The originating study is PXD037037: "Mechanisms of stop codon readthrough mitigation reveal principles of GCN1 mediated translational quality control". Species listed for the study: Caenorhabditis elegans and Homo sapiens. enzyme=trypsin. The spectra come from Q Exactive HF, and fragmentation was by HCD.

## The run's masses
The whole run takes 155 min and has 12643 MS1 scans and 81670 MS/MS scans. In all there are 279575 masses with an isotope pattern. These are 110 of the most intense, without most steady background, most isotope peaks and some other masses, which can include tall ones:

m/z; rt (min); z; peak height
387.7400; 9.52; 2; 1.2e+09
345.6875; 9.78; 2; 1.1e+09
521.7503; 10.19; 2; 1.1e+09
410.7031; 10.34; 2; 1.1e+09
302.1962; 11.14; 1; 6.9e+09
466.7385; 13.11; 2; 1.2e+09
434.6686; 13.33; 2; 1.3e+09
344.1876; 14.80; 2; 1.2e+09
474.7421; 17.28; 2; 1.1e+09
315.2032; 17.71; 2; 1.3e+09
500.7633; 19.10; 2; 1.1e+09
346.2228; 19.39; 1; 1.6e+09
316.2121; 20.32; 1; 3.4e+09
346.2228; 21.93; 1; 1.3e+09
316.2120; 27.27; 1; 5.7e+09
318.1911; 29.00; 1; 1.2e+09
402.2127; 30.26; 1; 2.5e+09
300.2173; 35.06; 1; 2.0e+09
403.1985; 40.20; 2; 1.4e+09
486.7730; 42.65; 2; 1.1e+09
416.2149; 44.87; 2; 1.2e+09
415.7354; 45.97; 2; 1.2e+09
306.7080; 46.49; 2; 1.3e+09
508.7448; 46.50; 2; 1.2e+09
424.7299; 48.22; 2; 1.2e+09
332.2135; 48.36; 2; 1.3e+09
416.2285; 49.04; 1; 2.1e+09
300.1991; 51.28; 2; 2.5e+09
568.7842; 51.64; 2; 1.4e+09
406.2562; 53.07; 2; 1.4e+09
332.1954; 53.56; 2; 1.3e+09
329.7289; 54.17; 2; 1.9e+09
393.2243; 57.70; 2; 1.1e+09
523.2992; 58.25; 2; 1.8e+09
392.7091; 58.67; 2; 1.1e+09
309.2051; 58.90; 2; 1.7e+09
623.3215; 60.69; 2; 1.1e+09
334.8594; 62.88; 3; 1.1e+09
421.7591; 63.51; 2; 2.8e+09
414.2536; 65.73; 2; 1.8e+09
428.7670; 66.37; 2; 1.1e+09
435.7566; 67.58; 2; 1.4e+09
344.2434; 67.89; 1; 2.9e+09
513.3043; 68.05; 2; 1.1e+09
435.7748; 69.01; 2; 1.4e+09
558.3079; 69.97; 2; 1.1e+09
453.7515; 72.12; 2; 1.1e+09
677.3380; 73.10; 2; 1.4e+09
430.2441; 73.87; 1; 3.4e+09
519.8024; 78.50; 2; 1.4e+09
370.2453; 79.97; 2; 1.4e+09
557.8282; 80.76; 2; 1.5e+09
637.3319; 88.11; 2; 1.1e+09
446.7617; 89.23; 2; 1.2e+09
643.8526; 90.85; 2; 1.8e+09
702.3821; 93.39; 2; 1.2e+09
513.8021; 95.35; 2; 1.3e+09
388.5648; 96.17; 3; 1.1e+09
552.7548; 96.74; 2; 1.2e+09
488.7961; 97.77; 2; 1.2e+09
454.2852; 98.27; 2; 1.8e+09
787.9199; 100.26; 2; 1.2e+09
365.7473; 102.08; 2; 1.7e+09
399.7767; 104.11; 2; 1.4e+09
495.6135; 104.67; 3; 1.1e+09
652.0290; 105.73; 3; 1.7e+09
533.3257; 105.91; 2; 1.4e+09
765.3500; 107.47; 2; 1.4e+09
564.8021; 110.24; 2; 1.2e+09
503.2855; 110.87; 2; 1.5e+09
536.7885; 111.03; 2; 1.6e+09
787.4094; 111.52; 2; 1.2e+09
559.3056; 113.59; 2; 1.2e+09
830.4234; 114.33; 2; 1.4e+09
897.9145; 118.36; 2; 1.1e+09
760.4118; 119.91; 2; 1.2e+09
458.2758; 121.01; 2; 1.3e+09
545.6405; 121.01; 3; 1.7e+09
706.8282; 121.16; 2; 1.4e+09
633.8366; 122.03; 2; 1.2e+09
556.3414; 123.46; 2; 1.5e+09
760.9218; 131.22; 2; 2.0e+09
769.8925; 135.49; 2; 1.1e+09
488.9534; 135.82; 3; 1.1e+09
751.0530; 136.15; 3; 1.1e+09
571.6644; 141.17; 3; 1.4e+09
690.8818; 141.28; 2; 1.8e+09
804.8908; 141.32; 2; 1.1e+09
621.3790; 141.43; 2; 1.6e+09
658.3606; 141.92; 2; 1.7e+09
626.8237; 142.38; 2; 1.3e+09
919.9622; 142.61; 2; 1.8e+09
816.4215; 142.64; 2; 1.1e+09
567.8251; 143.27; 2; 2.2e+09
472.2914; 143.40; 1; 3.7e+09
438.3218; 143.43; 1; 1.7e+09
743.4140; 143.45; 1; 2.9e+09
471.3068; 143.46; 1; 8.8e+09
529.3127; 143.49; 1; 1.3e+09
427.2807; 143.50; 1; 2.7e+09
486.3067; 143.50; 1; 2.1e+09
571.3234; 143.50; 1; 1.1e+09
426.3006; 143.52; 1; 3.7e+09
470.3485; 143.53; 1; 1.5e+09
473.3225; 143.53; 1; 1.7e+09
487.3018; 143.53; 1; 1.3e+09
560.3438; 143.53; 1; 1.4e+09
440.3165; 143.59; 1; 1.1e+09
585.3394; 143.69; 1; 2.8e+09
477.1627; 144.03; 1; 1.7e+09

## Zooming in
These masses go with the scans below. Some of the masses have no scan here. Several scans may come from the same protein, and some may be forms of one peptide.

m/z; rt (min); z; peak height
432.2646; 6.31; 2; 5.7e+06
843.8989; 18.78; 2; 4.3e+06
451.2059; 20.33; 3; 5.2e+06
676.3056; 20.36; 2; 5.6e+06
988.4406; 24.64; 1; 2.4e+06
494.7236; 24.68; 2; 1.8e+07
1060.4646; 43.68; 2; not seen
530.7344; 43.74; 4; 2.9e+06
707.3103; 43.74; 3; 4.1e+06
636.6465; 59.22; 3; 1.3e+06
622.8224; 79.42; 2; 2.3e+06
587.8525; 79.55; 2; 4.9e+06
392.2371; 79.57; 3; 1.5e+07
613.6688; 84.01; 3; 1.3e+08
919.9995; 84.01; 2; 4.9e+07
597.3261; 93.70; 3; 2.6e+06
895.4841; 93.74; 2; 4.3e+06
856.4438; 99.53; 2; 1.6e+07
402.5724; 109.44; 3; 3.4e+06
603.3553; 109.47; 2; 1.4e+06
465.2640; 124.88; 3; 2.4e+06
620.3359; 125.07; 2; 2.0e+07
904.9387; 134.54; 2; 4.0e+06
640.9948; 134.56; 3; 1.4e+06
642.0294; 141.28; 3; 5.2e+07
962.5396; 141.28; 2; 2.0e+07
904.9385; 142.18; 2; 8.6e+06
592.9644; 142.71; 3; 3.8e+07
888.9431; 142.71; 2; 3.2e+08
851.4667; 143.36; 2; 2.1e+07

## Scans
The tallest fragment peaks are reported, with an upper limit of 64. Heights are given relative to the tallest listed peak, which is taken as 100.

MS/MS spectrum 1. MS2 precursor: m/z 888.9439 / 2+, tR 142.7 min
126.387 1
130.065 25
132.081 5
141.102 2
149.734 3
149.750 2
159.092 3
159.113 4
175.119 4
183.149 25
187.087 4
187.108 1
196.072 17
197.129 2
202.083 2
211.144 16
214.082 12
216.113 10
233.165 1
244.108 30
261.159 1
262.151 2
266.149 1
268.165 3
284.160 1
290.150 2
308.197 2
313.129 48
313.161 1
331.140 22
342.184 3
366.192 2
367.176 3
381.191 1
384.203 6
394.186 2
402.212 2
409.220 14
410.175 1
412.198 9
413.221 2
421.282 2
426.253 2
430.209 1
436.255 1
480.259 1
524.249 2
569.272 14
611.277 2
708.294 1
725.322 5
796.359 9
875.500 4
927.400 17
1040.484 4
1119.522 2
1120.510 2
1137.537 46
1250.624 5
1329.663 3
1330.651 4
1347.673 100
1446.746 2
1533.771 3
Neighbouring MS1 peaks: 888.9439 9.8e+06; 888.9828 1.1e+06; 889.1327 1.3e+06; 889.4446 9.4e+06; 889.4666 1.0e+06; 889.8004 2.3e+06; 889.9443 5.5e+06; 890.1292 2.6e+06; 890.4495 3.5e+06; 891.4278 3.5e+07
Interpreted peaks:
y1 +R 175.119
y2 +S 262.151
y3 +F 409.220
y4 +D 524.249
y5 +S 611.277
y6 +N 725.322
y7 +A 796.359
y8 +M 927.400
y9 +I 1040.484
y10 +P 1137.537
y10^2 569.272
y11 +L 1250.624
y12 +P 1347.673
y13 +V 1446.746
y14 +S 1533.771
b2 +GW 244.108
b3 +S 331.140
b4 +V 430.209
y6-NH3 708.294
y10-H2O 1119.522
y10-NH3 1120.510
y12-H2O 1329.663
y12-NH3 1330.651
b3-H2O 313.129
b4-H2O 412.198
a2 216.113
a4 402.212
internal SV-CO 159.113
internal PL-CO 183.149
internal SV 187.108
internal VP 197.129
internal NS 202.083
internal PL 211.144
internal SVP-H2O 266.149
internal SVP 284.160
internal PLP 308.197
internal PIM 342.184
internal PIMA 413.221
internal PLPI 421.282
imm W 159.092
Sequence: GWSVPLPIMANSDFSR
Match probability: 0.99

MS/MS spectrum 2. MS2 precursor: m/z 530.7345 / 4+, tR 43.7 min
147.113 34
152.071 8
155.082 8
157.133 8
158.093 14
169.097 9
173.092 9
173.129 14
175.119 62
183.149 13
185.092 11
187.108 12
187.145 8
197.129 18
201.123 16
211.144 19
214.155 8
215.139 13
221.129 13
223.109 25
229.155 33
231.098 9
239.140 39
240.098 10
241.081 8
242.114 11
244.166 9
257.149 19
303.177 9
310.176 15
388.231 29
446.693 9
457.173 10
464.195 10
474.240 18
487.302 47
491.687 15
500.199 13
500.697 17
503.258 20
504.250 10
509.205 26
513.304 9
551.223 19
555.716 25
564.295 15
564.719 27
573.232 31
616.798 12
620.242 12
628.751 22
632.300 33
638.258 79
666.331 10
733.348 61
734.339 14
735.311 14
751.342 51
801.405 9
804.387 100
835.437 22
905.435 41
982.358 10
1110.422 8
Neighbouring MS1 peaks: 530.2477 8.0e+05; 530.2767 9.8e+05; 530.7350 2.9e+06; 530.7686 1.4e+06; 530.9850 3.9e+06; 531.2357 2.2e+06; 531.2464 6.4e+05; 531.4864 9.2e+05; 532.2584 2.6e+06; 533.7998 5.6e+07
Interpreted peaks:
y1 +R 175.119
y3 +C[Carbamidomethyl]Q[Deamidated] 464.195
y4 +S 551.223
y5 +S 638.258
y6 +L 751.342
b8^2 457.173
b9^2 +S 500.697
b10^2 +Q 564.719
b11^2 +Q 628.751
y1-NH3 158.093
y5-H2O 620.242
b9-H2O 982.358
b9-H2O^2 491.687
b10-H2O 1110.422
b10-H2O^2 555.716
a2 223.109
Sequence: SYDHHTDGSQQILSSC[Carbamidomethyl]Q[Deamidated]R
Match probability: 0.98

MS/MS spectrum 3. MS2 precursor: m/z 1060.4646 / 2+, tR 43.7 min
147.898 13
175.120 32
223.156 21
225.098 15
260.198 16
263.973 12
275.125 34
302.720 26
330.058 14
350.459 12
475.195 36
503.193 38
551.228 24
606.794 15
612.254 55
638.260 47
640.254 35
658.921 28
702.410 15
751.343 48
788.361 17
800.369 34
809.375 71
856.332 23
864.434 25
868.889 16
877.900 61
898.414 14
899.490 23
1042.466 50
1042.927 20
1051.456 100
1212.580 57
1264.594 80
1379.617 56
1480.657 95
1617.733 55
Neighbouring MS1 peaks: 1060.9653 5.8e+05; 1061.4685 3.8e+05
Same neutral mass as scan 2, in a different charge state and at about the same time. The peaks in common include scan 2's y1, y4, y5 and y6.
Interpreted peaks:
y1 +R 175.120
y4 +SC[Carbamidomethyl]Q[Deamidated] 551.228
y5 +S 638.260
y6 +L 751.343
y7 +I 864.434
y11 1264.594
y12 +D 1379.617
y13 +T 1480.657
y14 +H 1617.733
y14^2 809.375
y15^2 +H 877.900
b4 503.193
b5 +H 640.254
b7 +TD 856.332
y14-H2O^2 800.369
y15-H2O^2 868.889
a4 475.195
a5 612.254
parent-H2O^2 1051.456
internal HH 275.125
Sequence: SYDHHTDGSQQILSSC[Carbamidomethyl]Q[Deamidated]R
Match probability: 0.98

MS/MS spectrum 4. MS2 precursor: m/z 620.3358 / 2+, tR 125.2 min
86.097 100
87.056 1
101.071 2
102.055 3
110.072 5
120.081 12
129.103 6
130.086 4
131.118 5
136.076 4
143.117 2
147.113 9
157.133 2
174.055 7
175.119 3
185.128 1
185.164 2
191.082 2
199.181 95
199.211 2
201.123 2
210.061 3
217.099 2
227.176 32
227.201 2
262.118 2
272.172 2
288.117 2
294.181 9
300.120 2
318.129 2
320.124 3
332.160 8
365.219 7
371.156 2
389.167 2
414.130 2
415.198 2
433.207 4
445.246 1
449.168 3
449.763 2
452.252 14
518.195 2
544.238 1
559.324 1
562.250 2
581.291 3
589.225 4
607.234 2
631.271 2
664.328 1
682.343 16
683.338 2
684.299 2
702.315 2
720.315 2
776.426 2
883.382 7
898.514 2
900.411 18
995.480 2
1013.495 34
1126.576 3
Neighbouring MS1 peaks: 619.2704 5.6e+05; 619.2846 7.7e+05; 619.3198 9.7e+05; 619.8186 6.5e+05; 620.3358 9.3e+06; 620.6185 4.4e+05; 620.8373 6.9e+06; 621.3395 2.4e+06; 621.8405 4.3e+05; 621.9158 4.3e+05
Interpreted peaks:
y1 +K 147.113
y2 +F 294.181
y3 +A 365.219
y4 +S 452.252
y5 +E 581.291
y6 +T 682.343
y7 +W[Dioxidation] 900.411
y8 +I 1013.495
y9 +I 1126.576
b2 +LI 227.176
y1-H2O 129.103
y1-NH3 130.086
y6-H2O 664.328
y7-NH3 883.382
y8-H2O 995.480
a2 199.181
internal TES-H2O 300.120
internal TES 318.129
internal W[Dioxidation]T 320.124
internal IW[Dioxidation] 332.160
internal TESA 389.167
internal IW[Dioxidation]T-H2O 415.198
internal IW[Dioxidation]T 433.207
internal IIW[Dioxidation] 445.246
internal W[Dioxidation]TE 449.168
internal IW[Dioxidation]TE 562.250
imm L/I 86.097
imm E 102.055
imm F 120.081
Sequence: LIIW[Dioxidation]TESAFK
Match probability: 0.90

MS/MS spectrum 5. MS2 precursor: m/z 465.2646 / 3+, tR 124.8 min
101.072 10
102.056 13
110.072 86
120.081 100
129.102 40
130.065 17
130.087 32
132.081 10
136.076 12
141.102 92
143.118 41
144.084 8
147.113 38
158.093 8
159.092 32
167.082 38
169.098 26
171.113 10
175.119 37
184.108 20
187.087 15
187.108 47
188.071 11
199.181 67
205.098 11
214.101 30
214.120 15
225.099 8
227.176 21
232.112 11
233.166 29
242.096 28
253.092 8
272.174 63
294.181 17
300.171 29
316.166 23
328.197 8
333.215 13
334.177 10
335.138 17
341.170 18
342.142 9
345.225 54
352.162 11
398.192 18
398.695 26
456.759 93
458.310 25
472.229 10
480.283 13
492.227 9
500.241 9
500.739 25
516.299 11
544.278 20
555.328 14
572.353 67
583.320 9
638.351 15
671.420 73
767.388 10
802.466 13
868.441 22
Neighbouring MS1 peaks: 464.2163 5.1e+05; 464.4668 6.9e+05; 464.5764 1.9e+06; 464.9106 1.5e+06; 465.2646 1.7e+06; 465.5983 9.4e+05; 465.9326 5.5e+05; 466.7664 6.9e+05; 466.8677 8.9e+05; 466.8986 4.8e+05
Interpreted peaks:
y1 +K 147.113
y2 +K[Carboxymethyl] 333.215
y3 +F 480.283
y5 +SA 638.351
y6 +E 767.388
y7 +T 868.441
b2 +LI 227.176
y1-H2O 129.102
y1-NH3 130.087
a2 199.181
imm E 102.056
imm F 120.081
imm W 159.092
Sequence: LIIWTESAFK[Carboxymethyl]K
Match probability: 0.75
Not ruled out: other (confidence 0.25)

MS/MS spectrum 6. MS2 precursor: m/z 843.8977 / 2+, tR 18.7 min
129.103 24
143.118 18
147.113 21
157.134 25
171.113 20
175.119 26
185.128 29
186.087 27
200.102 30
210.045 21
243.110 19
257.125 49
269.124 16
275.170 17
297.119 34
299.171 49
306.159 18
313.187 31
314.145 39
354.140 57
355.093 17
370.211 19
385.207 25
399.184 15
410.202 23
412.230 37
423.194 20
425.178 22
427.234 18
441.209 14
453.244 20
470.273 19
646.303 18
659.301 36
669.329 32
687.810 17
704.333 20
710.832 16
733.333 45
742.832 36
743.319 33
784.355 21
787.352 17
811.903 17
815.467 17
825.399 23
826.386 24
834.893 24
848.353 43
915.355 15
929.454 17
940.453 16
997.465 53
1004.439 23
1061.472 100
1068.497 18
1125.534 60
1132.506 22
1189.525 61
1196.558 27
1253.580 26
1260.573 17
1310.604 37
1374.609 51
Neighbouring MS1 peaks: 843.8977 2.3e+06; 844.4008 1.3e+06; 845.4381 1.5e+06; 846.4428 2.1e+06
Interpreted peaks:
y1 +K 147.113
y2 +Q 275.170
y3 +H 412.230
y5 +SM[Oxidation] 646.303
y6 +S 733.333
y7 +D 848.353
y9 +GV 1004.439
y10 +G 1061.472
y11 +A 1132.506
y12 +G 1189.525
y13 +A 1260.573
y14^2 +G 659.301
y15 +G 1374.609
y15^2 687.810
y17^2 +AQ 787.352
b2 +IA 185.128
b3 +Q 313.187
b4 +G 370.211
b5 +G 427.234
y1-H2O 129.103
y6-CH4SO 669.329
y7-CH4SO 784.355
y9-CH4SO 940.453
y10-CH4SO 997.465
y12-CH4SO 1125.534
y14-CH4SO 1253.580
y15-CH4SO 1310.604
y16-H2O^2 742.832
y16-NH3^2 743.319
b5-NH3 410.202
a2 157.134
parent-CH4SO^2 811.903
parent-H2O^2 834.893
internal QG 186.087
internal AQ 200.102
internal QGG 243.110
internal AQG 257.125
internal AQGG 314.145
Sequence: IAQGGAGAGGVDSSM[Oxidation]HQK
Match probability: 0.99

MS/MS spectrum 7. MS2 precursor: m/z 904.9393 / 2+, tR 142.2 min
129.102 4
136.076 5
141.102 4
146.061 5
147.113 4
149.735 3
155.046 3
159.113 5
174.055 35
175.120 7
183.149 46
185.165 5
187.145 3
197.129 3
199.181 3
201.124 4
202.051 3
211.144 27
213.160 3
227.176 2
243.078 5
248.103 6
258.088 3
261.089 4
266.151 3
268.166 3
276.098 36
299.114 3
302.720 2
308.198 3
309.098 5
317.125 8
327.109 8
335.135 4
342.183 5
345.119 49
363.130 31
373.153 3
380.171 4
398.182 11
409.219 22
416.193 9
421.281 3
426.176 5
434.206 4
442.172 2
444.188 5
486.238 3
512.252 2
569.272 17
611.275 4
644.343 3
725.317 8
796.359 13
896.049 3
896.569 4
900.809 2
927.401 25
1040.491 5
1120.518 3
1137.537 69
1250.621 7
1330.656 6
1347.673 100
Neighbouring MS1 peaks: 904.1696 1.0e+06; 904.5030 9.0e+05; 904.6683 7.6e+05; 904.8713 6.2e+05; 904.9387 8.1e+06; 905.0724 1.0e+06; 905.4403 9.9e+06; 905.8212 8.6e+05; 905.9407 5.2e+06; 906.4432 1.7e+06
Compared with scan 1, the neutral mass is about 31.99 Da heavier. Shared peaks include that scan's y6, y7, y8, y9, y10, y10^2, y11 and y12. Moved by the same mass: that scan's b2 to 276.098, b3 to 363.130.
Interpreted peaks:
y1 +R 175.120
y3 +FS 409.219
y5 +SD 611.275
y6 +N 725.317
y7 +A 796.359
y8 +M 927.401
y9 +I 1040.491
y10 +P 1137.537
y10^2 569.272
y11 +L 1250.621
y12 +P 1347.673
b2 +GW[Dioxidation] 276.098
b3 +S 363.130
y10-NH3 1120.518
y12-NH3 1330.656
b2-H2O 258.088
b3-H2O 345.119
b4-H2O 444.188
a2 248.103
a3 335.135
internal PL-CO 183.149
internal VP 197.129
internal PL 211.144
internal PLP 308.198
internal PIM 342.183
internal PLPI 421.281
Sequence: GW[Dioxidation]SVPLPIMANSDFSR
Match probability: 0.90

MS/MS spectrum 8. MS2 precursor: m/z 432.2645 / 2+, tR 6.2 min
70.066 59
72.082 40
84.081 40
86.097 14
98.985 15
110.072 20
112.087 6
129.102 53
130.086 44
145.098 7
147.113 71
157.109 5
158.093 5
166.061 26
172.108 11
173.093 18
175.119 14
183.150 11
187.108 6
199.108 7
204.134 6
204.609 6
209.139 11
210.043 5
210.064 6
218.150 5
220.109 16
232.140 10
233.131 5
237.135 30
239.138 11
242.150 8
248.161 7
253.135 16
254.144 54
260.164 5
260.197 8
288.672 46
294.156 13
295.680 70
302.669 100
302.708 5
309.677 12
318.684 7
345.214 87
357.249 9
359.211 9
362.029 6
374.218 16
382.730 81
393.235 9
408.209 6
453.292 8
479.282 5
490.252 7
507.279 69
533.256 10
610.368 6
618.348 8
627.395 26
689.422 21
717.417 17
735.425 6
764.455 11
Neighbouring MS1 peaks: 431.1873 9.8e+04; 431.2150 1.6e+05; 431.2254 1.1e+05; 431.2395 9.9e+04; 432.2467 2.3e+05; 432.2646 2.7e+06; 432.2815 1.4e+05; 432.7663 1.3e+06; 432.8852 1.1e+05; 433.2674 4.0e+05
Interpreted peaks:
y1 +K 147.113
y2 +L 260.197
y3 +P 357.249
y5 +RN 627.395
y6 +H 764.455
y6^2 382.730
b2 +VH 237.135
b3 +R 393.235
b4 +N 507.279
b4^2 254.144
b5^2 +P 302.669
b6 +L 717.417
b6^2 359.211
y1-H2O 129.102
y1-NH3 130.086
y5-NH3 610.368
y6-NH3^2 374.218
b4-NH3 490.252
b5-NH3^2 294.156
a2 209.139
a4 479.282
a6 689.422
internal HRN 408.209
imm P 70.066
imm V 72.082
imm K-NH3 84.081
imm L/I 86.097
imm H 110.072
imm R-NH3 112.087
Sequence: VHRNPLK
Match probability: 0.99

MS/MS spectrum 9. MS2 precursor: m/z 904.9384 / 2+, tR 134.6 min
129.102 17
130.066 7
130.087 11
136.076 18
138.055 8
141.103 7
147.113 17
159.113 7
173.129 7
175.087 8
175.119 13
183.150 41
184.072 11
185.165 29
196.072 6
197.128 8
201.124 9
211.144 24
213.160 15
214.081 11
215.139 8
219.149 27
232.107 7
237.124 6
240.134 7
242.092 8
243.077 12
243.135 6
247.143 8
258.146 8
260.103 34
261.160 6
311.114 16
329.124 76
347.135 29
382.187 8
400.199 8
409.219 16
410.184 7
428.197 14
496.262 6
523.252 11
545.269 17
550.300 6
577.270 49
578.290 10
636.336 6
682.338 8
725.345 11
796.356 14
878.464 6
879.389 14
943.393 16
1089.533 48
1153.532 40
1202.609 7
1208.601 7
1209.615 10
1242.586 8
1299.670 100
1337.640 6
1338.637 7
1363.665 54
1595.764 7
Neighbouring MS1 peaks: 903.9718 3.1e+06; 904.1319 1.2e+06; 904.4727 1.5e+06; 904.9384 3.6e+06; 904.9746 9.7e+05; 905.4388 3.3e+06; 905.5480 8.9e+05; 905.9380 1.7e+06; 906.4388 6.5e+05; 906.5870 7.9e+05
Against scan 1, the neutral mass is about 31.99 Da heavier. The peaks in common include scan 1's y1, y3 and y7.
Interpreted peaks:
y1 +R 175.119
y3 +FS 409.219
y7 796.356
y8 +M[Oxidation] 943.393
y10 +PI 1153.532
y10^2 577.270
y12 +PL 1363.665
y12^2 682.338
b2 +GW[Oxidation] 260.103
b3 +S 347.135
y8-CH4SO 879.389
y10-CH4SO 1089.533
y10-CH4SO^2 545.269
y11-CH4SO 1202.609
y12-CH4SO 1299.670
b2-H2O 242.092
b3-H2O 329.124
b4-H2O 428.197
a2 232.107
Sequence: GW[Oxidation]SVPLPIM[Oxidation]ANSDFSR
Match probability: 0.75
Not ruled out: other (confidence 0.25)

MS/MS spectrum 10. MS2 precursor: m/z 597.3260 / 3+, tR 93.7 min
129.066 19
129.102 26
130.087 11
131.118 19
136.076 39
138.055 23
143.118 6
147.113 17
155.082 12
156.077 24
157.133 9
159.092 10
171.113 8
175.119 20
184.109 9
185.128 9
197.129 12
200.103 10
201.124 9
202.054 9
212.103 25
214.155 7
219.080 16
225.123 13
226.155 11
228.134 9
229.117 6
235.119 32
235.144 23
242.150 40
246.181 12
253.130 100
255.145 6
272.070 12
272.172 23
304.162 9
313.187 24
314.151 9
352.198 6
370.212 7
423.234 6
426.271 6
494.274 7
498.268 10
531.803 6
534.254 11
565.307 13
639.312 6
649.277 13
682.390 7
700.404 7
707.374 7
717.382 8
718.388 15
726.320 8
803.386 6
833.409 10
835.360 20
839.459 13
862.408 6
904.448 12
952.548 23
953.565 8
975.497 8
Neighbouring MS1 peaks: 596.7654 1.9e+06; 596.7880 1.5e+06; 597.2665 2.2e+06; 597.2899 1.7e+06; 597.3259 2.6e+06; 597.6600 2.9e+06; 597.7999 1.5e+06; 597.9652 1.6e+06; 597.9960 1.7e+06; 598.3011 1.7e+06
Interpreted peaks:
y1 +H 156.077
y2 +P 253.130
y3 +V 352.198
y4 +A 423.234
y5 +A 494.274
y6 +A 565.307
b2 +LA 185.128
b3 +Q 313.187
b4 +I 426.271
b6 +QQ 682.390
y2-H2O 235.119
a2 157.133
internal GVA 228.134
internal VAA 242.150
internal QIQ 370.212
internal QIQQ 498.268
Sequence: LAQIQQAQTSGVAAAVPH
Match probability: 0.99

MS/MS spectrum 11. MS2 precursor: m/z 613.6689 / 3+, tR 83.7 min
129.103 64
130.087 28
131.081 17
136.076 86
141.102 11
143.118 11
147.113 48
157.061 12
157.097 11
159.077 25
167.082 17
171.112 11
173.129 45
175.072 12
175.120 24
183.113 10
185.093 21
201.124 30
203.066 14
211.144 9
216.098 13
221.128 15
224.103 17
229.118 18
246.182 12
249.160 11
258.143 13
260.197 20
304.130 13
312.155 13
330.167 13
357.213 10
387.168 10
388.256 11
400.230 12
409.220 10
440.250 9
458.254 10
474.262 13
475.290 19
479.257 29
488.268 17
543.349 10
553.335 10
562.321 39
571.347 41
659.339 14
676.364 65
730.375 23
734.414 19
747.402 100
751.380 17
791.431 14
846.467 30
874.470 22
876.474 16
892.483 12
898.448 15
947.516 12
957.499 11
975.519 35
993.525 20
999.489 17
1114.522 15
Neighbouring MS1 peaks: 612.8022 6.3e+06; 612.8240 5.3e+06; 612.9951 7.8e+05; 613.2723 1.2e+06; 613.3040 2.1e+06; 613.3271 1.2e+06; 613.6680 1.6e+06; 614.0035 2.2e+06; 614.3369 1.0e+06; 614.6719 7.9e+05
Interpreted peaks:
y1 +K 147.113
y2 +L 260.197
y3 +Q 388.256
y4 +S 475.290
y5 +S 562.321
y6 +N 676.364
y7 +A 747.402
y8 +V 846.467
y9 +T 947.516
y9^2 474.262
b3 +KLD 357.213
b5 +TI 571.347
b6 +Y 734.414
b7 +G 791.431
b8 +T 892.483
b9 +T 993.525
y1-H2O 129.103
y1-NH3 130.087
y6-NH3 659.339
y7-NH3 730.375
b4-H2O 440.250
b5-H2O 553.335
b8-H2O 874.470
b9-H2O 975.519
a5 543.349
internal GT-CO 131.081
internal VA-CO 143.118
internal SS-H2O 157.061
internal GT 159.077
internal VA 171.112
internal TV-CO 173.129
internal SS 175.072
internal TV-H2O 183.113
internal TV 201.124
internal SQ 216.098
internal LD 229.118
internal LDT-H2O 312.155
internal LDT 330.167
imm Y 136.076
Sequence: KLDTIYGTTVANSSQLK
Match probability: 0.99

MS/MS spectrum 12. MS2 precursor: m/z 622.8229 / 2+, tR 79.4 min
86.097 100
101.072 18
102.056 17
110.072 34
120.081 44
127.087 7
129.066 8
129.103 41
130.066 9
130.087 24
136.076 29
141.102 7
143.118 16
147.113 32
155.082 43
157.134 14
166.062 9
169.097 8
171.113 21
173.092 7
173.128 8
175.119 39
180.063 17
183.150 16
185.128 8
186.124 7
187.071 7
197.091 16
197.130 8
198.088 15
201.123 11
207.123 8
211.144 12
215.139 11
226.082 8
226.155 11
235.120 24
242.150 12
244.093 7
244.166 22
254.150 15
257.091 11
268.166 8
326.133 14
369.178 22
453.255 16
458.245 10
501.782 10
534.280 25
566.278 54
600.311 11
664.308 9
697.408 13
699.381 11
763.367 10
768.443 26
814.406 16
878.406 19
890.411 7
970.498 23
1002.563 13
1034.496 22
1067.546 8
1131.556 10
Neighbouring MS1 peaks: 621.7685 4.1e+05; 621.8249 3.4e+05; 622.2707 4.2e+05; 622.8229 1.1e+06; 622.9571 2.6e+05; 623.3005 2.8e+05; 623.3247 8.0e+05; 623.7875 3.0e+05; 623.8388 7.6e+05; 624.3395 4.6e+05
Interpreted peaks:
y1 +R 175.119
y5 664.308
y7 +DV 878.406
y9 +GV 1034.496
y10 +P 1131.556
y10^2 566.278
b2 +IP 211.144
b3 +G 268.166
y5-CH4SO 600.311
y6-CH4SO 699.381
y7-CH4SO 814.406
y9-CH4SO 970.498
y10-CH4SO 1067.546
y10-CH4SO^2 534.280
a2 183.150
internal PGV 254.150
internal PGVD 369.178
imm L/I 86.097
imm E 102.056
Sequence: IPGVDVM[Oxidation]NVER
Match probability: 0.99

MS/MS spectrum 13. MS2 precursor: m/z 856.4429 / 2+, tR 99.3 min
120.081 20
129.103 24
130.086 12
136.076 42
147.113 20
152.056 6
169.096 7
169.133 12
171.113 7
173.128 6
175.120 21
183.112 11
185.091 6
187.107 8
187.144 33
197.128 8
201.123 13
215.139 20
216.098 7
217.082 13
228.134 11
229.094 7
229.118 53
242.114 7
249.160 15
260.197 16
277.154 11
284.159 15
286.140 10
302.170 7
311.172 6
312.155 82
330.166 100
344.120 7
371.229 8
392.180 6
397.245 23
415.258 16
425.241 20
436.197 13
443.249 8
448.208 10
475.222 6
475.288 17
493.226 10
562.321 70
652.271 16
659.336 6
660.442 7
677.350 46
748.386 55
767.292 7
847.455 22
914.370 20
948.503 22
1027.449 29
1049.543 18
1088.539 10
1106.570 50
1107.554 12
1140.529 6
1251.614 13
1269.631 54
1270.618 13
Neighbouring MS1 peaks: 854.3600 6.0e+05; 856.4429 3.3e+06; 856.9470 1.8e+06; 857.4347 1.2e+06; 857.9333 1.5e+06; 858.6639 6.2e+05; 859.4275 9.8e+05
Relative to scan 11, this peptide measures about 127.11 Da lighter. Recurring here: scan 11's y1, y2, y4 and y5.
Interpreted peaks:
y1 +K 147.113
y2 +L 260.197
y4 +SQ 475.288
y5 +S 562.321
y6 +N[Deamidated] 677.350
y7 +A 748.386
y8 +V 847.455
y9 +T 948.503
y10 +T 1049.543
y11 +G 1106.570
y12 +Y 1269.631
b2 +LD 229.118
b3 +T 330.166
b4 +I 443.249
y1-H2O 129.103
y1-NH3 130.086
y3-NH3 371.229
y6-H2O 659.336
y12-H2O 1251.614
b3-H2O 312.155
b4-H2O 425.241
a2 201.123
a3 302.170
a4 415.258
internal VA 171.113
internal TI-CO 187.144
internal TI-H2O 197.128
internal TI 215.139
internal SQ 216.098
internal DT 217.082
internal IY-CO 249.160
internal IY 277.154
internal VAN[Deamidated] 286.140
imm Y 136.076
Sequence: LDTIYGTTVAN[Deamidated]SSQLK
Match probability: 0.99

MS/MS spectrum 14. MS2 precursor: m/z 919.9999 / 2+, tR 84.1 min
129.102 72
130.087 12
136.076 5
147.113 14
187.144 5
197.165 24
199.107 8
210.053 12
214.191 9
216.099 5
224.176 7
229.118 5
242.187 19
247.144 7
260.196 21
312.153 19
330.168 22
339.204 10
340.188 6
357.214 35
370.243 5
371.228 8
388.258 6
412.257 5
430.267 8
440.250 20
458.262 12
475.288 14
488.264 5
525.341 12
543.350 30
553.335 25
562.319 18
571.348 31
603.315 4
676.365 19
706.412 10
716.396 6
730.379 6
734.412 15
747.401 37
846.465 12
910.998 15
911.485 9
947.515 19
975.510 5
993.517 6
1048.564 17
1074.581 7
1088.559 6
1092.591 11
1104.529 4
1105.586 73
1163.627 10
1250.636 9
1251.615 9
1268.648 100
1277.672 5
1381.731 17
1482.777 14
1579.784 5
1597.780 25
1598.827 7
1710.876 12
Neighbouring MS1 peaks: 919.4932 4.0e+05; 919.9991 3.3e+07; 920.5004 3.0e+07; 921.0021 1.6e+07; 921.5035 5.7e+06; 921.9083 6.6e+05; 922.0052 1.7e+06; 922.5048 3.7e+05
The same neutral mass as scan 11, at another charge and at about the same time. Recurring here: that scan's y2, y3, y4, y5, y6, y7, y8 and y9.
Interpreted peaks:
y1 +K 147.113
y2 +L 260.196
y3 +Q 388.258
y4 +S 475.288
y5 +S 562.319
y6 +N 676.365
y7 +A 747.401
y8 +V 846.465
y9 +T 947.515
y10 +T 1048.564
y11 +G 1105.586
y12 +Y 1268.648
y13 +I 1381.731
y14 +T 1482.777
y16 +LD 1710.876
b2 +KL 242.187
b3 +D 357.214
b4 +T 458.262
b5 +I 571.348
b6 +Y 734.412
b9 +GTT 993.517
b10 +V 1092.591
b11 +A 1163.627
b12 +N 1277.672
b15 +SSQ 1579.784
y1-H2O 129.102
y1-NH3 130.087
y3-H2O 370.243
y3-NH3 371.228
y7-NH3 730.379
y11-NH3 1088.559
y12-H2O 1250.636
y12-NH3 1251.615
b2-H2O 224.176
b3-H2O 339.204
b3-NH3 340.188
b4-H2O 440.250
b5-H2O 553.335
b6-H2O 716.396
b9-H2O 975.510
b9-H2O^2 488.264
b10-H2O 1074.581
a2 214.191
a4 430.267
a5 543.350
a6 706.412
parent-H2O^2 910.998
parent-NH3^2 911.485
internal SQ 216.099
internal LD 229.118
internal LDT-H2O 312.153
internal LDT 330.168
imm Y 136.076
Sequence: KLDTIYGTTVANSSQLK
Match probability: 0.99

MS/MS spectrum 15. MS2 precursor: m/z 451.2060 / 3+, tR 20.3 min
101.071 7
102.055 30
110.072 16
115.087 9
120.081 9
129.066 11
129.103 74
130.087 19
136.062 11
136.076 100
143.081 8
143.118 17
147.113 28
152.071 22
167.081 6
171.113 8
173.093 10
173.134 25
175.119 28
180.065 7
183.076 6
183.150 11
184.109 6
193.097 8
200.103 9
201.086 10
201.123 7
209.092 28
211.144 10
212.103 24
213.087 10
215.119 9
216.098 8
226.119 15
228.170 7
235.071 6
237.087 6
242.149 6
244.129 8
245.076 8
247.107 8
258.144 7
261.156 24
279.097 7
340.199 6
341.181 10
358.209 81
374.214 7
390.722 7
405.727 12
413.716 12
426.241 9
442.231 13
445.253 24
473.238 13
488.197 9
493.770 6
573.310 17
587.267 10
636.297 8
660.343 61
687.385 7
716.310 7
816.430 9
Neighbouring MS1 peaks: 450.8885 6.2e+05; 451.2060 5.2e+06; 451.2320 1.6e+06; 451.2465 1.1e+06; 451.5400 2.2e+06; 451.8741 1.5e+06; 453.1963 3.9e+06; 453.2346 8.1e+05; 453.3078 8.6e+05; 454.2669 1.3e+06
Interpreted peaks:
y1 +K 147.113
y2 +N 261.156
y3 +P 358.209
y4 +D 473.238
y5 +Y 636.297
b2 +VK 228.170
b5 +EDD 587.267
b6 +E 716.310
y1-H2O 129.103
y1-NH3 130.087
y2-NH3 244.129
y3-H2O 340.199
y3-NH3 341.181
b2-NH3 211.144
internal KEDD 488.197
imm E 102.055
imm Y 136.076
Sequence: VKEDDEYDPNK
Match probability: 0.99

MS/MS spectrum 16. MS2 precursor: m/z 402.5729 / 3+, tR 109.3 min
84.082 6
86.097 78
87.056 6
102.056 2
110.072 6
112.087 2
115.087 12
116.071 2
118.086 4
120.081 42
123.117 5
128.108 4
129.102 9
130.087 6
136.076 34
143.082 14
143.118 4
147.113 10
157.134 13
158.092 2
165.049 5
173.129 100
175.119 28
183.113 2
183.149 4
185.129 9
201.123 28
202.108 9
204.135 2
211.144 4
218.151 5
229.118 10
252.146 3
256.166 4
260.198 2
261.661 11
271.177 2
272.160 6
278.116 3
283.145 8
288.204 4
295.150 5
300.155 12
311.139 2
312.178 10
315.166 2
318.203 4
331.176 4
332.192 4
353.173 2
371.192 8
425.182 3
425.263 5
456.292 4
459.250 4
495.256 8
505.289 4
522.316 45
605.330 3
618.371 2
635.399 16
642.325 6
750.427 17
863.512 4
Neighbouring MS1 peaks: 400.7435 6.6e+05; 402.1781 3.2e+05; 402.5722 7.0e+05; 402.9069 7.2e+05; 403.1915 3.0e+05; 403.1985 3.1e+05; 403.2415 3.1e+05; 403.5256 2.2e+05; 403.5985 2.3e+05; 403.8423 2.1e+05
Interpreted peaks:
y1 +R 175.119
y2 +H 312.178
y3 +I 425.263
y4 +P 522.316
y4^2 261.661
y5 +L 635.399
y5^2 318.203
y6 +D 750.427
y7 +L 863.512
b2 +SL 201.123
b3 +A 272.160
y1-NH3 158.092
y2-NH3 295.150
y4-NH3 505.289
y5-NH3 618.371
b2-H2O 183.113
a2 173.129
internal AA-CO 115.087
internal AA 143.082
internal LA-CO 157.134
internal LP-CO 183.149
internal LA 185.129
internal LP 211.144
internal LD 229.118
internal LAA 256.166
internal ALD 300.155
internal AALD 371.192
imm L/I 86.097
imm H 110.072
imm R-NH3 112.087
Sequence: SLAALDLPIHR
Match probability: 0.99

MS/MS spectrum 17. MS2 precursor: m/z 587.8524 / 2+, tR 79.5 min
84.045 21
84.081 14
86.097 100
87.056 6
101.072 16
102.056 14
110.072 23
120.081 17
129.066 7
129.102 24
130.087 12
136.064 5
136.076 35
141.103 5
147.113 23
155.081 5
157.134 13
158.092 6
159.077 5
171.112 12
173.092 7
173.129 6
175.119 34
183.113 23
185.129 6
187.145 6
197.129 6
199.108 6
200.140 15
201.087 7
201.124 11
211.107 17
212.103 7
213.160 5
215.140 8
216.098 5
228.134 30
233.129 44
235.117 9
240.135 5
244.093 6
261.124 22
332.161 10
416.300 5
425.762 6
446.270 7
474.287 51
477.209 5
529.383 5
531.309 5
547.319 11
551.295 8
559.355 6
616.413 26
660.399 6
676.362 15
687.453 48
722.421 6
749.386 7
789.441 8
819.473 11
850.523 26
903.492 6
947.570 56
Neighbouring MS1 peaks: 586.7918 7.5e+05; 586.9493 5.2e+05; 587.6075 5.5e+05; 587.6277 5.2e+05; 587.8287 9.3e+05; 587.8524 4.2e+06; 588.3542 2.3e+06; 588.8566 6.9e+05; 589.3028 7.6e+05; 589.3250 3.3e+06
Interpreted peaks:
y1 +K 147.113
y3 +LR 416.300
y4 +I 529.383
y5 +S 616.413
y6 +A 687.453
y7 +Y 850.523
y7^2 425.762
y8 +P 947.570
y8^2 474.287
y9^2 +N 531.309
b2 +LN 228.134
y1-H2O 129.102
y1-NH3 130.087
b2-NH3 211.107
a2 200.140
internal AS 159.077
internal SI-CO 173.129
internal SI-H2O 183.113
internal SI 201.124
internal NP 212.103
internal PY-CO 233.129
internal PY 261.124
internal PYA 332.161
imm K-NH3 84.081
imm L/I 86.097
imm N 87.056
imm Y 136.076
Sequence: LNPYASILRK
Match probability: 0.99

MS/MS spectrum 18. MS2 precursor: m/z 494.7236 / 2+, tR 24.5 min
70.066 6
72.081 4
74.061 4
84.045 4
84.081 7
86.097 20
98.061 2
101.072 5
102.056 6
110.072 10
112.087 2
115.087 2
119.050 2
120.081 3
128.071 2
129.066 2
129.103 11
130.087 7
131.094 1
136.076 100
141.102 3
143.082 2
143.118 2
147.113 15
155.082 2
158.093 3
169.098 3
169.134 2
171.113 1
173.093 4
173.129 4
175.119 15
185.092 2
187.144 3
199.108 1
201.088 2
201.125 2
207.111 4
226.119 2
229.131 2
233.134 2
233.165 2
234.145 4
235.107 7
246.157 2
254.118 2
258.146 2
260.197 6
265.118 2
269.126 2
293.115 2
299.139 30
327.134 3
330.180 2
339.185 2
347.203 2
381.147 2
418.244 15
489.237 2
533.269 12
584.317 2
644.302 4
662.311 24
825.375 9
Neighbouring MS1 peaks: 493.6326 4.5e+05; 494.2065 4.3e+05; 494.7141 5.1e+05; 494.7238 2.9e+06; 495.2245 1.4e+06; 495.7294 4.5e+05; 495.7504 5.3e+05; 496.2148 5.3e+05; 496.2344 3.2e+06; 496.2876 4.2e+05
Interpreted peaks:
y1 +R 175.119
y2 +A 246.157
y3 +T 347.203
y4 +A 418.244
y5 +D 533.269
y6 +E 662.311
y7 +Y 825.375
b2 +YY 327.134
y1-NH3 158.093
y2-NH3 229.131
y3-NH3 330.180
y6-H2O 644.302
a2 299.139
internal AT-H2O 155.082
internal AT 173.093
internal YE-CO 265.118
internal YE 293.115
imm T 74.061
imm E-H2O 84.045
imm E 102.056
imm R-NH3 112.087
imm Y 136.076
Sequence: YYEDATAR
Match probability: 0.99

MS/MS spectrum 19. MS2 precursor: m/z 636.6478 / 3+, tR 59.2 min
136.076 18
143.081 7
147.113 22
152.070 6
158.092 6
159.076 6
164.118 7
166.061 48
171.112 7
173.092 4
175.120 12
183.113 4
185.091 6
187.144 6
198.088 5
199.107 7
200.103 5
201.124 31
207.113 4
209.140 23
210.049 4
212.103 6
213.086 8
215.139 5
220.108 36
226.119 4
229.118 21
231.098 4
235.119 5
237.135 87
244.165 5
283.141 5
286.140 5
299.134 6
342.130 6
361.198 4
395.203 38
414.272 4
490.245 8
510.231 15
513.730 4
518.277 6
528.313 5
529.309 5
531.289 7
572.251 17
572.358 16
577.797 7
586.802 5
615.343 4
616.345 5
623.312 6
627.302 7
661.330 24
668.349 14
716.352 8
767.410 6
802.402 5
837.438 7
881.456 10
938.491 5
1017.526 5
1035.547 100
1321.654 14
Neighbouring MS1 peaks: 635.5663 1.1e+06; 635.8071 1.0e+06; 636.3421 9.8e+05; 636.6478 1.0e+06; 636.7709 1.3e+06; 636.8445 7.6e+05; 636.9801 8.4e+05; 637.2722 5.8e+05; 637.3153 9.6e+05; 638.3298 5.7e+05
Interpreted peaks:
y1 +R 175.120
y4 +ELN 531.289
y5 +H 668.349
y6 +V 767.410
y7 +N 881.456
y11 1321.654
y11^2 661.330
b2 +AA 143.081
y1-NH3 158.092
y12-H2O^2 716.352
b3-H2O 226.119
b4-H2O 283.141
Sequence: AATGSAQPDEVNVHELNR
Match probability: 0.90

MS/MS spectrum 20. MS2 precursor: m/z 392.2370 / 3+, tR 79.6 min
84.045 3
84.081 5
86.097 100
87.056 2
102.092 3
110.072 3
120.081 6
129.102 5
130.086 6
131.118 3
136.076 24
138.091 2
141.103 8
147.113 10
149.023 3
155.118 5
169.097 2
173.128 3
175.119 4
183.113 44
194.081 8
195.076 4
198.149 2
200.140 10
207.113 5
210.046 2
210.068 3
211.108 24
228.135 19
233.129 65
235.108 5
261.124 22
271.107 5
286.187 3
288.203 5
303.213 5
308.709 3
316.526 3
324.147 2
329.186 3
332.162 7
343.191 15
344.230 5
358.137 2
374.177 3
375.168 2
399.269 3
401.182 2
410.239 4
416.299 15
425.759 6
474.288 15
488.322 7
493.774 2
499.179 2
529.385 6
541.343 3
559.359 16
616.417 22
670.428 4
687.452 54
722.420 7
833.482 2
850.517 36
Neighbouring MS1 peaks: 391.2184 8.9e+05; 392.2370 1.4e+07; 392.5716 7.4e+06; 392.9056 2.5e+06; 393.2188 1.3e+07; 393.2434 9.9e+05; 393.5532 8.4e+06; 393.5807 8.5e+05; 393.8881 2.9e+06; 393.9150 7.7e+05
Same neutral mass as scan 17, at another charge and at about the same time. Shared peaks include that scan's y1, y3, y4, y5, y6, y7, y7^2 and y8^2.
Interpreted peaks:
y1 +K 147.113
y2 +R 303.213
y3 +L 416.299
y4 +I 529.385
y5 +S 616.417
y5^2 308.709
y6 +A 687.452
y6^2 344.230
y7 +Y 850.517
y7^2 425.759
y8^2 +P 474.288
y8^3 316.526
b2 +LN 228.135
y1-H2O 129.102
y1-NH3 130.086
y2-NH3 286.187
y3-NH3 399.269
y6-NH3 670.428
y7-NH3 833.482
b2-NH3 211.108
a2 200.140
internal YA-CO 207.113
internal PY-CO 233.129
internal YA 235.108
internal PY 261.124
internal PYA 332.162
internal NPY 375.168
imm K-NH3 84.081
imm L/I 86.097
imm N 87.056
imm Y 136.076
Sequence: LNPYASILRK
Match probability: 0.99

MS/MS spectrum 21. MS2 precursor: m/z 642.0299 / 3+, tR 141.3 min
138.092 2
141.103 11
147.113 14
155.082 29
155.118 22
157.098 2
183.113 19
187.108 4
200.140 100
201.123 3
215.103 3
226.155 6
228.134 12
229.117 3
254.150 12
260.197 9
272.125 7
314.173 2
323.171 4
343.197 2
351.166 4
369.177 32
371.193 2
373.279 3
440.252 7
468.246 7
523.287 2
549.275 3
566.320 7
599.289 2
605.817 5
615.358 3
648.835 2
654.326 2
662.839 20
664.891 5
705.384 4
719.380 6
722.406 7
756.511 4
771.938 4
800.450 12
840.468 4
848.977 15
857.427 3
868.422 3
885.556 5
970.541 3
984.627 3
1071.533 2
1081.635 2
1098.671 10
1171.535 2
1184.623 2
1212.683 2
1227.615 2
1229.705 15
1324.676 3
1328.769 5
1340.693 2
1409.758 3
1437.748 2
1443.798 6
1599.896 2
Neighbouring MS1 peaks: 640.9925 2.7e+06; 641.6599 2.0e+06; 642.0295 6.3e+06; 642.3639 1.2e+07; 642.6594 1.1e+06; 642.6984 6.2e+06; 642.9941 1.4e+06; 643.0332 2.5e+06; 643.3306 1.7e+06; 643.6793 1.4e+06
Interpreted peaks:
y1 +K 147.113
y2 +L 260.197
y3 +L 373.279
y6 +RLN 756.511
y7 +E 885.556
y8 +V 984.627
y9 +N 1098.671
y10 +M 1229.705
y10^2 615.358
y11 +V 1328.769
y11^2 664.891
y12 +D 1443.798
y12^2 722.406
y13^2 +V 771.938
y14 +G 1599.896
y14^2 800.450
y15^2 +P 848.977
y15^3 566.320
b2 +NI 228.134
b12 1324.676
b12^2 662.839
b13 +L 1437.748
b13^2 719.380
y9-NH3 1081.635
y10-NH3 1212.683
y15-NH3^2 840.468
b12-NH3^2 654.326
a2 200.140
a13 1409.758
internal PG 155.082
internal GV 157.098
internal VD-CO 187.108
internal VE-CO 201.123
internal VD 215.103
internal VE 229.117
internal PGV 254.150
internal GVD 272.125
internal VDV 314.173
internal PGVD 369.177
internal GVDV 371.193
internal PGVDV 468.246
internal PGVDVM 599.289
Sequence: NIPGVDVMNVERLNLLK
Match probability: 0.99

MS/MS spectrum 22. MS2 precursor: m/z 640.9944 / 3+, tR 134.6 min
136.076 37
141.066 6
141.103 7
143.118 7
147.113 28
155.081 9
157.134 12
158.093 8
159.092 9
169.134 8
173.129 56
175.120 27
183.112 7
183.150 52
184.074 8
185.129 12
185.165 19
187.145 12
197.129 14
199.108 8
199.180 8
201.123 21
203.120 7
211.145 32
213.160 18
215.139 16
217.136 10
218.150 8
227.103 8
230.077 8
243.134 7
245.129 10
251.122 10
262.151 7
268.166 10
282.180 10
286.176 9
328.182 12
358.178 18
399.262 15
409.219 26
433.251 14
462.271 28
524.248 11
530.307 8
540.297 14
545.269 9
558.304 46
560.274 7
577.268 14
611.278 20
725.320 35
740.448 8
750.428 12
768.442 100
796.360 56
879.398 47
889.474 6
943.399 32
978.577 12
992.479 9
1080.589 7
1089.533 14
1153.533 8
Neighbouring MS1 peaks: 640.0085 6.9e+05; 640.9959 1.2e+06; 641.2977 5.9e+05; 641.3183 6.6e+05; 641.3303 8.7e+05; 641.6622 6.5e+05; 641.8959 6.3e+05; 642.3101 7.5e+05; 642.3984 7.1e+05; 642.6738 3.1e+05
Compared with scan 1, this peptide measures about 144.09 Da heavier. The peaks in common include that scan's y1, y2, y3, y4, y5, y6 and y7.
Interpreted peaks:
y1 +R 175.120
y2 +S 262.151
y3 +F 409.219
y4 +D 524.248
y5 +S 611.278
y6 +N 725.320
y7 +A 796.360
y8 +M[Oxidation] 943.399
y10 +PI 1153.533
y10^2 577.268
b5 558.304
b6^2 +P 328.182
b7 +L 768.442
b8^2 +P 433.251
b9 +I 978.577
y1-NH3 158.093
y8-CH4SO 879.398
y9-CH4SO 992.479
y10-CH4SO 1089.533
y10-CH4SO^2 545.269
b5-H2O 540.297
b7-H2O 750.428
a5 530.307
a7 740.448
internal VP-CO 169.134
internal PL-CO 183.150
internal VP 197.129
internal PL 211.145
internal PIM[Oxidation] 358.178
imm W 159.092
Sequence: KGWSVPLPIM[Oxidation]ANSDFSR
Match probability: 0.99

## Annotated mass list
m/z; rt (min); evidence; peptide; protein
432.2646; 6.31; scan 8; VHRNPLK; rpl-4
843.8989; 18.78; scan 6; IAQGGAGAGGVDSSM[Oxidation]HQK; ile-1
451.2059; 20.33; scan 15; VKEDDEYDPNK; ile-1
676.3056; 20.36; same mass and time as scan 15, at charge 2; VKEDDEYDPNK; ile-1
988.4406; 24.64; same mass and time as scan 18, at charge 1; YYEDATAR; ile-1
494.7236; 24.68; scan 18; YYEDATAR; ile-1
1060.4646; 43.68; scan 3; SYDHHTDGSQQILSSC[Carbamidomethyl]Q[Deamidated]R; ile-1
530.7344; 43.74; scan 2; SYDHHTDGSQQILSSC[Carbamidomethyl]Q[Deamidated]R; ile-1
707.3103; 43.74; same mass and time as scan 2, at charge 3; SYDHHTDGSQQILSSC[Carbamidomethyl]Q[Deamidated]R; ile-1
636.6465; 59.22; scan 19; AATGSAQPDEVNVHELNR; DOMON domain-containing protein (O18222)
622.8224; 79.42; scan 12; IPGVDVM[Oxidation]NVER; rpl-4
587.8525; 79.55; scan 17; LNPYASILRK; rpl-4
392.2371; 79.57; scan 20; LNPYASILRK; rpl-4
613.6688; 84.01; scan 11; KLDTIYGTTVANSSQLK; rpl-4
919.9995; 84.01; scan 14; KLDTIYGTTVANSSQLK; rpl-4
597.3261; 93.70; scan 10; LAQIQQAQTSGVAAAVPH; ile-1
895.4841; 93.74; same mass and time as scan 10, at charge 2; LAQIQQAQTSGVAAAVPH; ile-1
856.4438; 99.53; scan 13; LDTIYGTTVAN[Deamidated]SSQLK; rpl-4
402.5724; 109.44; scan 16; SLAALDLPIHR; gmps-1
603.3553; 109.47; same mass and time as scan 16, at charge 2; SLAALDLPIHR; gmps-1
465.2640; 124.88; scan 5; LIIWTESAFK[Carboxymethyl]K (uncertain); rpl-4, if the peptide is right
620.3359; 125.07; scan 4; LIIW[Dioxidation]TESAFK; rpl-4
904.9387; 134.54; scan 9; GW[Oxidation]SVPLPIM[Oxidation]ANSDFSR (uncertain); rpl-4, if the peptide is right
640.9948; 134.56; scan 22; KGWSVPLPIM[Oxidation]ANSDFSR; rpl-4
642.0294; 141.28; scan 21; NIPGVDVMNVERLNLLK; rpl-4
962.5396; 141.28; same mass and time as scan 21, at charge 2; NIPGVDVMNVERLNLLK; rpl-4
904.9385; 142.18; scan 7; GW[Dioxidation]SVPLPIMANSDFSR; rpl-4
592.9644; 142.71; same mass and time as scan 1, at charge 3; GWSVPLPIMANSDFSR; rpl-4
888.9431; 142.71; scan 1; GWSVPLPIMANSDFSR; rpl-4
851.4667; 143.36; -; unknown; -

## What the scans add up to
- Scans 1, 4, 7, 8, 11, 12, 13, 14, 17, 20, 21 and 22: 9 peptides of Large ribosomal subunit protein uL4 (rpl-4, O02056). These scans cover residues 222-238, 248-291, 314-320 and 328-337 of its 345 residues. Scans 5 and 9 may belong here too.
- Scans 2, 3, 6, 10, 15 and 18: 5 peptides of ERGIC-53-like protein (ile-1, G5EDE8). These scans cover residues 158-175, 297-315, 338-355 and 410-427 of its 492 residues.